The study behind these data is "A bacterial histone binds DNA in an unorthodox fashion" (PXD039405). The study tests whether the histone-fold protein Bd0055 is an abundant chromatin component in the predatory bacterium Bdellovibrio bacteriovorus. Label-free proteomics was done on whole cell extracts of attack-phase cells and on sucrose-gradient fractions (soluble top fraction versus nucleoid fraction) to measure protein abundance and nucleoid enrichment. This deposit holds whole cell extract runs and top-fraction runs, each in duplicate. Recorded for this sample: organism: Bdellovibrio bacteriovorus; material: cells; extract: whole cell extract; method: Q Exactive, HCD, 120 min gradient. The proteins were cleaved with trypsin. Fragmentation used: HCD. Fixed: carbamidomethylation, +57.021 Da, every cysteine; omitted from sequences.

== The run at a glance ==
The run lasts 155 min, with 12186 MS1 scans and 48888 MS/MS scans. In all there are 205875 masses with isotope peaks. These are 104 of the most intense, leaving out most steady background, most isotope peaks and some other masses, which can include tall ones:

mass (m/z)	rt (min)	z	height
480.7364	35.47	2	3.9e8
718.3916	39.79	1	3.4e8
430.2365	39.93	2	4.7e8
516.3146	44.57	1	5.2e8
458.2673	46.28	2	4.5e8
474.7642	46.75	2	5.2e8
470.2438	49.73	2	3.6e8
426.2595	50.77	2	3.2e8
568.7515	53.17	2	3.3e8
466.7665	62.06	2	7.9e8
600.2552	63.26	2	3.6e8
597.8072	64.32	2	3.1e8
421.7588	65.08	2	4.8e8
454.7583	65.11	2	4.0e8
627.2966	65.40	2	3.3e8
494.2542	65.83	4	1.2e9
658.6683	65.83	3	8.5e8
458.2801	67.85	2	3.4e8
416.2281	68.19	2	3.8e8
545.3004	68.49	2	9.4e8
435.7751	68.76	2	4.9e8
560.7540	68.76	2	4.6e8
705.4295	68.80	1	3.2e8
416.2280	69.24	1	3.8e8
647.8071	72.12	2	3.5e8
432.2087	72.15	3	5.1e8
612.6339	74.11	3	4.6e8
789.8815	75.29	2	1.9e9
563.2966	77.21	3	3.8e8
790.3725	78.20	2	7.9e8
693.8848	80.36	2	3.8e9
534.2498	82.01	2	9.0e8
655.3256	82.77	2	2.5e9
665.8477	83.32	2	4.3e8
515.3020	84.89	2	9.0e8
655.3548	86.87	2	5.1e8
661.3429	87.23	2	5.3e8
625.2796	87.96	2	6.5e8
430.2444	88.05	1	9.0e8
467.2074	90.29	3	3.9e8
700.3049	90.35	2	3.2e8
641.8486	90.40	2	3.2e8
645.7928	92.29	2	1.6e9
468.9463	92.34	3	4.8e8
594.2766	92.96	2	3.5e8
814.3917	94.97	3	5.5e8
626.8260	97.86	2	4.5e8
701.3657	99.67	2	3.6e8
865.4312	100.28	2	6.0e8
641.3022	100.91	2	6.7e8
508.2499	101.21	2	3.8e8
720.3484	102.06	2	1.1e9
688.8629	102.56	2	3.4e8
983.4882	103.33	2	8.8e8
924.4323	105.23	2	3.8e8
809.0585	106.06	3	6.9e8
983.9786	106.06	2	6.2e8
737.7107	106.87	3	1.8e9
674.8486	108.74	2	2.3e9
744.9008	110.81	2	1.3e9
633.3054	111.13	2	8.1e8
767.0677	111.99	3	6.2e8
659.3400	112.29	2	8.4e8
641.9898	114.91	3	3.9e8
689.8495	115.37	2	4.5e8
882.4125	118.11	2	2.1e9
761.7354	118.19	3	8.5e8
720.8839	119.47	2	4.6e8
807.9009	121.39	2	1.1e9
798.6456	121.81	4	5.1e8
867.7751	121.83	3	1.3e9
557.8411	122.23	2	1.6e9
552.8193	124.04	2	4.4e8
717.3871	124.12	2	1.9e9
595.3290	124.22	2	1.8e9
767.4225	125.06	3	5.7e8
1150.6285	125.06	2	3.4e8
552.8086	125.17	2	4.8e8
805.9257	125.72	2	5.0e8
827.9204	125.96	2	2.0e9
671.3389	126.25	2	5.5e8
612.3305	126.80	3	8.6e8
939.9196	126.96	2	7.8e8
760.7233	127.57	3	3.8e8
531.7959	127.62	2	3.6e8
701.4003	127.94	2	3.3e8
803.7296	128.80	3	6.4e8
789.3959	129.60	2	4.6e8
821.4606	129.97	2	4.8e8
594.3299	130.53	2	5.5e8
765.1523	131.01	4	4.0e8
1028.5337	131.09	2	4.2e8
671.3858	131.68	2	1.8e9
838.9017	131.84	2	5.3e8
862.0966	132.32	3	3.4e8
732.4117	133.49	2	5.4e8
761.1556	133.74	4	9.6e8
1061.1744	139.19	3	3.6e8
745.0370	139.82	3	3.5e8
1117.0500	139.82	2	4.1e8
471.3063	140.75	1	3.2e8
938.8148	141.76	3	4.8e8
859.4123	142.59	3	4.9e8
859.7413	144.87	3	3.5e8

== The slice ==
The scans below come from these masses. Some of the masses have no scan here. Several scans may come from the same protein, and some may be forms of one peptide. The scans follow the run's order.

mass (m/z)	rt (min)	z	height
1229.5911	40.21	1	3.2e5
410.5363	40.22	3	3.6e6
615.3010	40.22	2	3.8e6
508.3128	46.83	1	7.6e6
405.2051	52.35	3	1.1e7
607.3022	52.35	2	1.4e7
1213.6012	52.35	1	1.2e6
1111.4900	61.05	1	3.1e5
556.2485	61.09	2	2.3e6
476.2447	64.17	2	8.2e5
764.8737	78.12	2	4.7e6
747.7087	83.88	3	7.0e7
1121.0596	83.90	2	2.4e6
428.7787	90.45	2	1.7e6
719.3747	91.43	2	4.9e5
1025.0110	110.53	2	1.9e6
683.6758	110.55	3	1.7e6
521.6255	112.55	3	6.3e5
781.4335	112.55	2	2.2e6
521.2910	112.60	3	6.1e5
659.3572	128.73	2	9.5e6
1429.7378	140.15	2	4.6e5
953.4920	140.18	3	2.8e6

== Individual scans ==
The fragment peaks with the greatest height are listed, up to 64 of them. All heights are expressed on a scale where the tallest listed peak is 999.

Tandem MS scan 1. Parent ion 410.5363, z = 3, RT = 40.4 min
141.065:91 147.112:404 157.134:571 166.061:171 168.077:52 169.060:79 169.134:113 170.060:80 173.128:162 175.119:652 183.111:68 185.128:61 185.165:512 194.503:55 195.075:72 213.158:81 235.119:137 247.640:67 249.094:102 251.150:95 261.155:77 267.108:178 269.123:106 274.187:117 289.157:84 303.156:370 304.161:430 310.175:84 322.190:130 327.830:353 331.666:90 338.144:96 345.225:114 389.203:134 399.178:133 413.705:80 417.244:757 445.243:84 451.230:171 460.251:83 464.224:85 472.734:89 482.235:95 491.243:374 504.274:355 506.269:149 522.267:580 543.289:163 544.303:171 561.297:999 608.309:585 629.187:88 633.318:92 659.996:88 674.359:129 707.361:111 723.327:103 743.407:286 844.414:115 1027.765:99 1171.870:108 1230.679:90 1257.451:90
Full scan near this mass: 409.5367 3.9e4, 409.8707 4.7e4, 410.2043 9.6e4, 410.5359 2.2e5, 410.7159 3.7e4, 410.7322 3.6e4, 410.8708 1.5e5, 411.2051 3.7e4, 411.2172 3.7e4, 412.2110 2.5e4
Fragment matches: 175.119 [y1]; 304.161 [y2]; 417.244 [y3]; 504.274 [y4]; 561.297 [y5]; 185.128 [b2]; 322.190 [b3]; 451.230 [b4]; 522.267 [b5]; 543.289 [y5-H2O]; 844.414 [y8-CH4SO]; 157.134 [a2]; 389.203 [precursor-CH4SO+++]; 338.144 [HEA internal]
Peptide call: AIHEAM(+15.99)GSLER (firm, 99%)
Protein: Methyl-accepting chemotaxis protein (Bd3092, Q6MIQ9)

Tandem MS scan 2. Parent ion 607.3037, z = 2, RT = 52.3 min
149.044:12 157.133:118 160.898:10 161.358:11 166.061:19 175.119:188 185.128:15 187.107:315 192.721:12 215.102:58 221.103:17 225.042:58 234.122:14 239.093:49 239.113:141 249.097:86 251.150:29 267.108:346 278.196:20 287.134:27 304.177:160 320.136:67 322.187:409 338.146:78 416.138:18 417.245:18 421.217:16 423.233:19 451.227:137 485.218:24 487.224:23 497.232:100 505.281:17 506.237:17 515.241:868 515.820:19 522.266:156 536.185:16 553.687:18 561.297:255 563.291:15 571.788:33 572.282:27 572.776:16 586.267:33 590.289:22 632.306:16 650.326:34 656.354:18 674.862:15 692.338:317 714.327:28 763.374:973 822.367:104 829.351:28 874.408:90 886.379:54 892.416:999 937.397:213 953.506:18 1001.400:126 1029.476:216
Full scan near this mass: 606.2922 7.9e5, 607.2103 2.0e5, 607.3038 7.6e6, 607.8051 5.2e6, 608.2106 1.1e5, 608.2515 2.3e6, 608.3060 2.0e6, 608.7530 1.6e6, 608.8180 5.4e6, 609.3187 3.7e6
Compared with scan 1, this peptide measures about 15.99 Da lighter. The peaks in common include scan 1's b2, b3, b4, b5, y1, y3 and y5.
Fragment matches: 175.119 [y1]; 417.245 [y3]; 561.297 [y5]; 692.338 [y6]; 763.374 [y7]; 892.416 [y8]; 1029.476 [y9]; 515.241 [y9++]; 571.788 [y10++]; 185.128 [b2]; 322.187 [b3]; 451.227 [b4]; 522.266 [b5]; 287.134 [y2-NH3]; 874.408 [y8-H2O]; 506.237 [y9-H2O++]; 304.177 [b3-H2O]; 157.133 [a2]; 423.233 [a4]; 239.113 [HE-CO internal]; 249.097 [HE-H2O internal]; 251.150 [IH internal]; 267.108 [HE internal]; 320.136 [HEA-H2O internal]; 338.146 [HEA internal]
Peptide call: AIHEAMGSLER (firm, 99%)
Protein: Methyl-accepting chemotaxis protein (Bd3092, Q6MIQ9)
Probably co-isolated: DVDGDQTYM(+15.99)R, 2+, precursor 608.25. Ions: 215.102 [b2]; 485.218 [y3]; 586.267 [y4]; 714.327 [y5]; 829.351 [y6]; 1001.400 [y8]

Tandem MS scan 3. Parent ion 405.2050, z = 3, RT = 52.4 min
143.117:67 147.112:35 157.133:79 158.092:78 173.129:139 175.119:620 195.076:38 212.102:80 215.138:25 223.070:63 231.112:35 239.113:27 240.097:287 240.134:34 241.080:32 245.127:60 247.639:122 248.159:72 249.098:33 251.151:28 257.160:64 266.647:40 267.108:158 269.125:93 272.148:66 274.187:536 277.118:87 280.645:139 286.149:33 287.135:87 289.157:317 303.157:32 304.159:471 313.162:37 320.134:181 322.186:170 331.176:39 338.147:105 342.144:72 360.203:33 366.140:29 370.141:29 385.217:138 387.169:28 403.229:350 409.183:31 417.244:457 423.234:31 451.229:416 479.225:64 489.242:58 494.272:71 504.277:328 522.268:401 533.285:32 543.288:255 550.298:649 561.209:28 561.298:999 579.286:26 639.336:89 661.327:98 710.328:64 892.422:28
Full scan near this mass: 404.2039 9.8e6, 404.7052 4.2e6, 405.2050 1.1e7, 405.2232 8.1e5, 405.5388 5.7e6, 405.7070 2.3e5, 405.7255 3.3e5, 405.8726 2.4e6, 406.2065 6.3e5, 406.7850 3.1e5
The same neutral mass as scan 2, in a different charge state and at about the same time. Recurring here: that scan's b3, b4, b5, y1, y3, y5 and y8.
Fragment matches: 175.119 [y1]; 304.159 [y2]; 417.244 [y3]; 504.277 [y4]; 561.298 [y5]; 892.422 [y8]; 322.186 [b3]; 451.229 [b4]; 522.268 [b5]; 710.328 [b7]; 158.092 [y1-NH3]; 286.149 [y2-H2O]; 287.135 [y2-NH3]; 543.288 [y5-H2O]; 272.148 [y5-H2O++]; 157.133 [a2]; 423.234 [a4]; 494.272 [a5]; 239.113 [HE-CO internal]; 249.098 [HE-H2O internal]; 251.151 [IH internal]; 267.108 [HE internal]; 320.134 [HEA-H2O internal]; 338.147 [HEA internal]
Peptide call: AIHEAMGSLER (firm, 99%)
Protein: Methyl-accepting chemotaxis protein (Bd3092, Q6MIQ9)

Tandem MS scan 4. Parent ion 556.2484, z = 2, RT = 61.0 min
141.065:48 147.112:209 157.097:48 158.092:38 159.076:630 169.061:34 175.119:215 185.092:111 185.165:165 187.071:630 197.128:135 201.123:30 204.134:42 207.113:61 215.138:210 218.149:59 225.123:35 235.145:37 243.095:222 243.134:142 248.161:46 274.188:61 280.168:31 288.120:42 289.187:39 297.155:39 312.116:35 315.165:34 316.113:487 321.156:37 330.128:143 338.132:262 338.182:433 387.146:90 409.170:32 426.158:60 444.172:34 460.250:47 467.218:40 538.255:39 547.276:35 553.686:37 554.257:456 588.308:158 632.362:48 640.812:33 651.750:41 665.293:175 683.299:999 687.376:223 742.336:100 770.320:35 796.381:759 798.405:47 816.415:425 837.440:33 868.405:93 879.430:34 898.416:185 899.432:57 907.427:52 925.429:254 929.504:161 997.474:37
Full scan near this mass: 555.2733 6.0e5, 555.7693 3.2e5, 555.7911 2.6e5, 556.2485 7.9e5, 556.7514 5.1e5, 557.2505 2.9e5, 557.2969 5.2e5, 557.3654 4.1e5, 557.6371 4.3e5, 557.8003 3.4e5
Fragment matches: 175.119 [y1]; 338.182 [y2]; 554.257 [y4]; 683.299 [y5]; 796.381 [y6]; 925.429 [y7]; 187.071 [b2]; 316.113 [b3]; 158.092 [y1-NH3]; 321.156 [y2-NH3]; 665.293 [y5-H2O]; 169.061 [b2-H2O]; 159.076 [a2]; 288.120 [a3]; 215.138 [EI-CO internal]; 225.123 [EI-H2O internal]; 243.134 [EI internal]
Peptide call: DAEIESEYR (firm, 99%)
Protein: Ppx protein (ppx, Q6MMU8)

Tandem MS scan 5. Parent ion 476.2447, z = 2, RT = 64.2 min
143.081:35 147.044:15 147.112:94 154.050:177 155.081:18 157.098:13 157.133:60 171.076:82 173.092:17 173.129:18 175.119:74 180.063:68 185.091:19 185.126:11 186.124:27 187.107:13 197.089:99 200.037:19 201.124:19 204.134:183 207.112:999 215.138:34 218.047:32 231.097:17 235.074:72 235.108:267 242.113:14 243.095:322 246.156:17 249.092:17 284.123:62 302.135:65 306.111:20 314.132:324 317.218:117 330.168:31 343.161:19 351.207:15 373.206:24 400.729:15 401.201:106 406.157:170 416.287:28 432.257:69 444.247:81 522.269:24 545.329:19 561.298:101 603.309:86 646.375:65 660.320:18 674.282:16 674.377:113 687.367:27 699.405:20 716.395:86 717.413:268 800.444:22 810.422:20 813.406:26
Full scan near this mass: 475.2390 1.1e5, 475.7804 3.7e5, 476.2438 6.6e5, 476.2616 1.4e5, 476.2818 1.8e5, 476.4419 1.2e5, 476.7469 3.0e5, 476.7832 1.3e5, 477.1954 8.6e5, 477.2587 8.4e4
Fragment matches: 147.112 [y1]; 204.134 [y2]; 317.218 [y3]; 416.287 [y4]; 545.329 [y5]; 646.375 [y6]; 717.413 [y7]; 235.074 [b2]; 306.111 [b3]; 186.124 [y2-H2O]; 187.107 [y2-NH3]; 699.405 [y7-H2O]; 171.076 [b2-CH4SO]; 242.113 [b3-CH4SO]; 343.161 [b4-CH4SO]; 444.247 [precursor-CH4SO++]
Peptide call: SM(+15.99)ATEVIGK (firm, 99%)
Protein: Methyl-accepting chemotaxis protein (Bd3092, Q6MIQ9)

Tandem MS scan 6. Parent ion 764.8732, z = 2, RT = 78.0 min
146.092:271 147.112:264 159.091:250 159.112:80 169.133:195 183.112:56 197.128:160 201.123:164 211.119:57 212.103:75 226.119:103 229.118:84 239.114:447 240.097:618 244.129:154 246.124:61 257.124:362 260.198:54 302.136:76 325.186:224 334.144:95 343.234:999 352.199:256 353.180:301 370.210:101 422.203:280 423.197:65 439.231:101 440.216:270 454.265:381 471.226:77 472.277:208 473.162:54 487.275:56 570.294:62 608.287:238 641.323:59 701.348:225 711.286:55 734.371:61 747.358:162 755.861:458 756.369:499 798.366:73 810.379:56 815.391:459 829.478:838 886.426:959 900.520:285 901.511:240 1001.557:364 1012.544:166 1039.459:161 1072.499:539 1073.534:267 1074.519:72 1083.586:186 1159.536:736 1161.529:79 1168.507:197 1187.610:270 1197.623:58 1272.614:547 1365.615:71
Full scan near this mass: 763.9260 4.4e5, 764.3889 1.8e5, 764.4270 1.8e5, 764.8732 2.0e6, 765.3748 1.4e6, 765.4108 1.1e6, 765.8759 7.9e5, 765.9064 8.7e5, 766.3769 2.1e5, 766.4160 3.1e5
Fragment matches: 147.112 [y1]; 343.234 [y3]; 472.277 [y4]; 701.348 [y6]; 815.391 [y7]; 886.426 [y8]; 1072.499 [y9]; 1159.536 [y10]; 1272.614 [y11]; 257.124 [b2]; 370.210 [b3]; 454.265 [y4-H2O]; 798.366 [y7-NH3]; 239.114 [b2-H2O]; 240.097 [b2-NH3]; 352.199 [b3-H2O]; 353.180 [b3-NH3]; 439.231 [b4-H2O]; 440.216 [b4-NH3]; 810.379 [b7-H2O]; 1039.459 [b9-H2O]; 1168.507 [b10-H2O]; 1365.615 [b12-NH3]; 755.861 [precursor-H2O++]; 756.369 [precursor-NH3++]; 169.133 [PV-CO internal]; 183.112 [LS-H2O internal]; 197.128 [PV internal]; 201.123 [LS internal]; 473.162 [NNDE internal]; 159.091 [imm. W]
Peptide call: QQLSWANNDEPVK (firm, 99%)
Protein: Pilus assembly protein TadC (AZI87_09050, A0A162H5R4)

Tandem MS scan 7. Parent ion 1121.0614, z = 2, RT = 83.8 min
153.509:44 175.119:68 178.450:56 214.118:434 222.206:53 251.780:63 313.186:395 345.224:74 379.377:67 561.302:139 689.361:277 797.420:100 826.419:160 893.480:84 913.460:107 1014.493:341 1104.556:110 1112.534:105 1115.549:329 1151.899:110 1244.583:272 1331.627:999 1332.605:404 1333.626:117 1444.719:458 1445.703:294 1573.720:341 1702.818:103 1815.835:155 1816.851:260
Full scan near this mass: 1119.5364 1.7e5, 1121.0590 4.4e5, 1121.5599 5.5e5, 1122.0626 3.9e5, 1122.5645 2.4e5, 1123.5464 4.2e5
Fragment matches: 175.119 [y1]; 345.224 [y3]; 561.302 [y5]; 689.361 [y6]; 826.419 [y7]; 913.460 [y8]; 1014.493 [y9]; 1115.549 [y10]; 1244.583 [y11]; 1331.627 [y12]; 1444.719 [y13]; 1573.720 [y14]; 1815.835 [y16]; 214.118 [b2]; 313.186 [b3]; 797.420 [b7]; 893.480 [b8-NH3]; 1112.534 [precursor-NH3++]; 1816.851 [y16 M+1]
Peptide call: VNVLNQEISETTSHQSEGIR (firm, 99%)
Protein: Methyl-accepting chemotaxis protein (Bd3092, Q6MIQ9)

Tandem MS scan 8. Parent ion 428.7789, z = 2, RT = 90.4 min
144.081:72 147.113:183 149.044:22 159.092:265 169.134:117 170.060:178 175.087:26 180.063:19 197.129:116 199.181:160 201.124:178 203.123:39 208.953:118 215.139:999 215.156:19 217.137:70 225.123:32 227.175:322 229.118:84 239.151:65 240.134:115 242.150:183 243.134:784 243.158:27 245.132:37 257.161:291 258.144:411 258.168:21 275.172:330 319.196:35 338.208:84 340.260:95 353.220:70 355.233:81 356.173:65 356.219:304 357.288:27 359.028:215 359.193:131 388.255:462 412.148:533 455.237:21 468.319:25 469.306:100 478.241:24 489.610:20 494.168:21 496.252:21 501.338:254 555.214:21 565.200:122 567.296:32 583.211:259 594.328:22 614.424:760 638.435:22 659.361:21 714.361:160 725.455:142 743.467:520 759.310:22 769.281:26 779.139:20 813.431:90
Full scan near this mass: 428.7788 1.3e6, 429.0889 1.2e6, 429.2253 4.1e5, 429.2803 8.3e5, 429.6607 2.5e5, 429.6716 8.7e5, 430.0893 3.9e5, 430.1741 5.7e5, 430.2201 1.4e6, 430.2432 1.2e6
Fragment matches: 147.113 [y1]; 275.172 [y2]; 388.255 [y3]; 501.338 [y4]; 614.424 [y5]; 743.467 [y6]; 243.134 [b2]; 356.219 [b3]; 469.306 [b4]; 257.161 [y2-H2O]; 258.144 [y2-NH3]; 725.455 [y6-H2O]; 225.123 [b2-H2O]; 338.208 [b3-H2O]; 215.139 [a2]; 199.181 [LL-CO internal]; 227.175 [LL internal]; 242.150 [LQ internal]; 340.260 [LLL internal]; 355.233 [LLQ internal]; 468.319 [LLLQ internal]
Peptide call: IELLLQK (firm, 98%)
Protein: Ppx protein (ppx, Q6MMU8)
Probably co-isolated: VELMVFAHPDK, 3+, precursor 429.23. Ions: 229.118 [b2]; 359.193 [y3]; 496.252 [y4]; 714.361 [y6]; 813.431 [y7]

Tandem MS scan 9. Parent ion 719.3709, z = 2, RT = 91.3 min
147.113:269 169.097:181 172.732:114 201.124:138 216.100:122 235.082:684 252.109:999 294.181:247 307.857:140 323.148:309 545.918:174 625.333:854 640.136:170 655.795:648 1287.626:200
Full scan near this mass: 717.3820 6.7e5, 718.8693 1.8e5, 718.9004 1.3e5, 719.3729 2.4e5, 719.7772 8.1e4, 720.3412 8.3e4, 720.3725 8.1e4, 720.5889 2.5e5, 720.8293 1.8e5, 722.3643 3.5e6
Fragment matches: 147.113 [y1]; 294.181 [y2]; 625.333 [y5]; 252.109 [b2]; 323.148 [b3]; 235.082 [b2-NH3]; 169.097 [PA internal]
Peptide call: NHAYLNVPAYFK via the M+1 peak (good, 90%)
Protein: Ppx protein (ppx, Q6MMU8)

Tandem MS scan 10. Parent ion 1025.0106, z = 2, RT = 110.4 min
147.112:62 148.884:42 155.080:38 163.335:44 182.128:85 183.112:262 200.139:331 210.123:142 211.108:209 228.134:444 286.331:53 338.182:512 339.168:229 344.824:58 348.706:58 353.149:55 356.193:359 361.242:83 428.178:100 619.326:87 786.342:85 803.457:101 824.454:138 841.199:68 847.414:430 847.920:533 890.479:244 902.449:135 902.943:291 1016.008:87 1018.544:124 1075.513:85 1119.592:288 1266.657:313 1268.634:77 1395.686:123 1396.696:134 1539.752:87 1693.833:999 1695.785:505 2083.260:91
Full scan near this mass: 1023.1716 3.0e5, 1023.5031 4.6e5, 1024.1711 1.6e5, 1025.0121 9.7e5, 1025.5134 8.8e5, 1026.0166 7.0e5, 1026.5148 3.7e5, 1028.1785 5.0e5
Fragment matches: 147.112 [y1]; 361.242 [y3]; 619.326 [y5]; 803.457 [y7]; 890.479 [y8]; 1018.544 [y9]; 1119.592 [y10]; 1266.657 [y11]; 1395.686 [y12]; 1539.752 [y14]; 1693.833 [y16]; 847.414 [y16++]; 228.134 [b2]; 356.193 [b3]; 902.449 [y17-H2O++]; 902.943 [y17-NH3++]; 210.123 [b2-H2O]; 211.108 [b2-NH3]; 338.182 [b3-H2O]; 339.168 [b3-NH3]; 200.139 [a2]; 1016.008 [precursor-H2O++]; 155.080 [PG internal]; 428.178 [PGGSE internal]; 847.920 [y16++ M+1]; 1396.696 [y12 M+1]
Peptide call: QVQPGGSEFTQSALEETLK (firm, 99%)
Protein: Ppx protein (ppx, Q6MMU8)

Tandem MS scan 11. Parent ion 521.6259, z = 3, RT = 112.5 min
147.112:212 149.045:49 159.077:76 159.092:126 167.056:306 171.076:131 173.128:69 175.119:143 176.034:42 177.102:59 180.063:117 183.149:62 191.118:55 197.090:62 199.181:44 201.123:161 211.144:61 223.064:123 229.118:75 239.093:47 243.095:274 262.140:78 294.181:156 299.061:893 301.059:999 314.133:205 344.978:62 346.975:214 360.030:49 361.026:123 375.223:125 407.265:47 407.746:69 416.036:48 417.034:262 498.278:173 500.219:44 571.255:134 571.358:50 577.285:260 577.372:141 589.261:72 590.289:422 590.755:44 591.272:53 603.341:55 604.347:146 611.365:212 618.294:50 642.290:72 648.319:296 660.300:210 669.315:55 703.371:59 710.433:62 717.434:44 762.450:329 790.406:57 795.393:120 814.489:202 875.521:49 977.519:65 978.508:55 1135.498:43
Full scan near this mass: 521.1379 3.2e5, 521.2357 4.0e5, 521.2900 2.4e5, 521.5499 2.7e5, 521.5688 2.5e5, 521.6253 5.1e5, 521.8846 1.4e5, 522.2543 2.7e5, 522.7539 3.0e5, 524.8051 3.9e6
Fragment matches: 147.112 [y1]; 294.181 [y2]; 407.265 [y3]; 577.372 [y5]; 762.450 [y7]; 229.118 [b2]; 669.315 [b7-H2O]; 201.123 [a2]
Peptide call: VETAQASLGQGLIFK via the M+1 peak (good, 90%)
Protein: Ppx protein (ppx, Q6MMU8)

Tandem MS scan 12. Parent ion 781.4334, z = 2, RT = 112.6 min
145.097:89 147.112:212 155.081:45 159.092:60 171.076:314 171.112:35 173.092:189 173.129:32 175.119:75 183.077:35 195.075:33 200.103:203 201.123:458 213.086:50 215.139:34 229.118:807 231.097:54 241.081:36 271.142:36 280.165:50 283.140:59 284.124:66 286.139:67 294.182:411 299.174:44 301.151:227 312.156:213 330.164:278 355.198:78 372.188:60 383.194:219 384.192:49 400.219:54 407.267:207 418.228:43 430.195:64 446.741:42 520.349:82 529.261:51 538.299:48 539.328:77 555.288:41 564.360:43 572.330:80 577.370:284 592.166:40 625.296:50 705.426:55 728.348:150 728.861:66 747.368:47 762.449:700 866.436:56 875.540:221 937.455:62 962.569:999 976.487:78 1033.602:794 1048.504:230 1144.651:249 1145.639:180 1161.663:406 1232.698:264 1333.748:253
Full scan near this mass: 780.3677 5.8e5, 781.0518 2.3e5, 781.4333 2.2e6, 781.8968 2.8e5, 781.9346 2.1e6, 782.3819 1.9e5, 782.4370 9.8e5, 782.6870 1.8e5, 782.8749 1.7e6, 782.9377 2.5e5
Fragment matches: 147.112 [y1]; 294.182 [y2]; 407.267 [y3]; 520.349 [y4]; 577.370 [y5]; 705.426 [y6]; 762.449 [y7]; 875.540 [y8]; 962.569 [y9]; 1033.602 [y10]; 1161.663 [y11]; 1232.698 [y12]; 1333.748 [y13]; 229.118 [b2]; 330.164 [b3]; 529.261 [b5]; 572.330 [y11-H2O++]; 312.156 [b3-H2O]; 383.194 [b4-H2O]; 201.123 [a2]; 145.097 [TA-CO internal]; 155.081 [TA-H2O internal]; 171.112 [LG internal]; 173.092 [TA internal]; 200.103 [AQ internal]; 213.086 [ET-H2O internal]; 231.097 [ET internal]; 271.142 [AQA internal]; 283.140 [TAQ-H2O internal]; 301.151 [TAQ internal]; 372.188 [TAQA internal]; 400.219 [QASL internal]; 430.195 [ETAQ internal]
Peptide call: VETAQASLGQGLIFK (firm, 99%)
Protein: Ppx protein (ppx, Q6MMU8)

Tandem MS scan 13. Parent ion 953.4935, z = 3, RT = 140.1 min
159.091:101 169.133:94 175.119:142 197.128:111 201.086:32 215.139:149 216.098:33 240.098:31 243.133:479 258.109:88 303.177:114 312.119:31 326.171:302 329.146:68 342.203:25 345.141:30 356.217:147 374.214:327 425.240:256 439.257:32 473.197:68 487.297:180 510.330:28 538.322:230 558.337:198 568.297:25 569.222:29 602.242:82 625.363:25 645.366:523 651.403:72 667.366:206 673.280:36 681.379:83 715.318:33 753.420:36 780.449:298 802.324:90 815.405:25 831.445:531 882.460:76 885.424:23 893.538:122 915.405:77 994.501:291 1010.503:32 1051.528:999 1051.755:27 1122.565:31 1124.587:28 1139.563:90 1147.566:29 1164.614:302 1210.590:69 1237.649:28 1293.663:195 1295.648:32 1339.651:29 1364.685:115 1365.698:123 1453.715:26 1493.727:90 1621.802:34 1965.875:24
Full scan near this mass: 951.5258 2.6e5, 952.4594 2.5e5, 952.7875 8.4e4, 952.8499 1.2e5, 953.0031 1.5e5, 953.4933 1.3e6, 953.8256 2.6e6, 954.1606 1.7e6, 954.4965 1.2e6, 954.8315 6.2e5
Fragment matches: 175.119 [y1]; 303.177 [y2]; 374.214 [y3]; 487.297 [y4]; 558.337 [y5]; 645.366 [y6]; 831.445 [y7]; 994.501 [y8]; 1051.528 [y9]; 1164.614 [y10]; 1293.663 [y11]; 1364.685 [y12]; 1493.727 [y13]; 1621.802 [y14]; 243.133 [b2]; 356.217 [b3]; 681.379 [b6]; 780.449 [b7]; 893.538 [b8]; 215.139 [a2]; 169.133 [PV-CO internal]; 197.128 [PV internal]; 201.086 [EA internal]; 216.098 [SQ internal]; 240.098 [QE-H2O internal]; 258.109 [QE internal]; 326.171 [PVE internal]; 329.146 [QEA internal]; 342.203 [EVI internal]; 345.141 [SQE internal]; 425.240 [PVEV internal]; 439.257 [EIPV internal]; 473.197 [SQEQ internal]; 538.322 [PVEVI internal]; 159.091 [imm. W]; 1365.698 [y12 M+1]
Peptide call: LEIPVEVISQEQEAELGYWSALAQR (good, 90%)

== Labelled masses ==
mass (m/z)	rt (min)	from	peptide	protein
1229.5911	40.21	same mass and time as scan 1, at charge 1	AIHEAM(+15.99)GSLER	Methyl-accepting chemotaxis protein (Q6MIQ9)
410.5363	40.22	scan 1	AIHEAM(+15.99)GSLER	Methyl-accepting chemotaxis protein (Q6MIQ9)
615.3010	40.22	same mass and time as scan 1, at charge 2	AIHEAM(+15.99)GSLER	Methyl-accepting chemotaxis protein (Q6MIQ9)
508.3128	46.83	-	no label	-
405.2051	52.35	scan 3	AIHEAMGSLER	Methyl-accepting chemotaxis protein (Q6MIQ9)
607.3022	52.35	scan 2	AIHEAMGSLER	Methyl-accepting chemotaxis protein (Q6MIQ9)
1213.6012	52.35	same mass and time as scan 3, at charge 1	AIHEAMGSLER	Methyl-accepting chemotaxis protein (Q6MIQ9)
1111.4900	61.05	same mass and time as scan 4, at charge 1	DAEIESEYR	ppx
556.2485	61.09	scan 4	DAEIESEYR	ppx
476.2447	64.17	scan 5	SM(+15.99)ATEVIGK	Methyl-accepting chemotaxis protein (Q6MIQ9)
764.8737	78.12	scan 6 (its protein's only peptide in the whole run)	QQLSWANNDEPVK	Pilus assembly protein TadC (A0A162H5R4) (rests on one peptide)
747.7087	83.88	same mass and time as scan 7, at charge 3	VNVLNQEISETTSHQSEGIR	Methyl-accepting chemotaxis protein (Q6MIQ9)
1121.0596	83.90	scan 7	VNVLNQEISETTSHQSEGIR	Methyl-accepting chemotaxis protein (Q6MIQ9)
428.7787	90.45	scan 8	IELLLQK	ppx
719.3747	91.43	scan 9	NHAYLNVPAYFK via the M+1 peak	ppx
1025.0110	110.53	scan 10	QVQPGGSEFTQSALEETLK	ppx
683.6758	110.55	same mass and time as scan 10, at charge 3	QVQPGGSEFTQSALEETLK	ppx
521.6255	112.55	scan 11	VETAQASLGQGLIFK via the M+1 peak	ppx
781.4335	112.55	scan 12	VETAQASLGQGLIFK	ppx
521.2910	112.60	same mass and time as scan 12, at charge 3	VETAQASLGQGLIFK	ppx
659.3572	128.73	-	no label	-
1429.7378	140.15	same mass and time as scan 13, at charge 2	LEIPVEVISQEQEAELGYWSALAQR	-
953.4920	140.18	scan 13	LEIPVEVISQEQEAELGYWSALAQR	-

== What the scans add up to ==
- Scans 1, 2, 3, 5 and 7: 3 peptides of Methyl-accepting chemotaxis protein (Bd3092, Q6MIQ9). These scans cover residues 412-442 and 474-482 of its 484 residues.
- Scans 4, 8, 9, 10, 11 and 12: 5 peptides of Ppx protein (ppx, Q6MMU8). These scans cover residues 85-91, 224-235, 257-275, 282-290 and 312-326 of its 329 residues.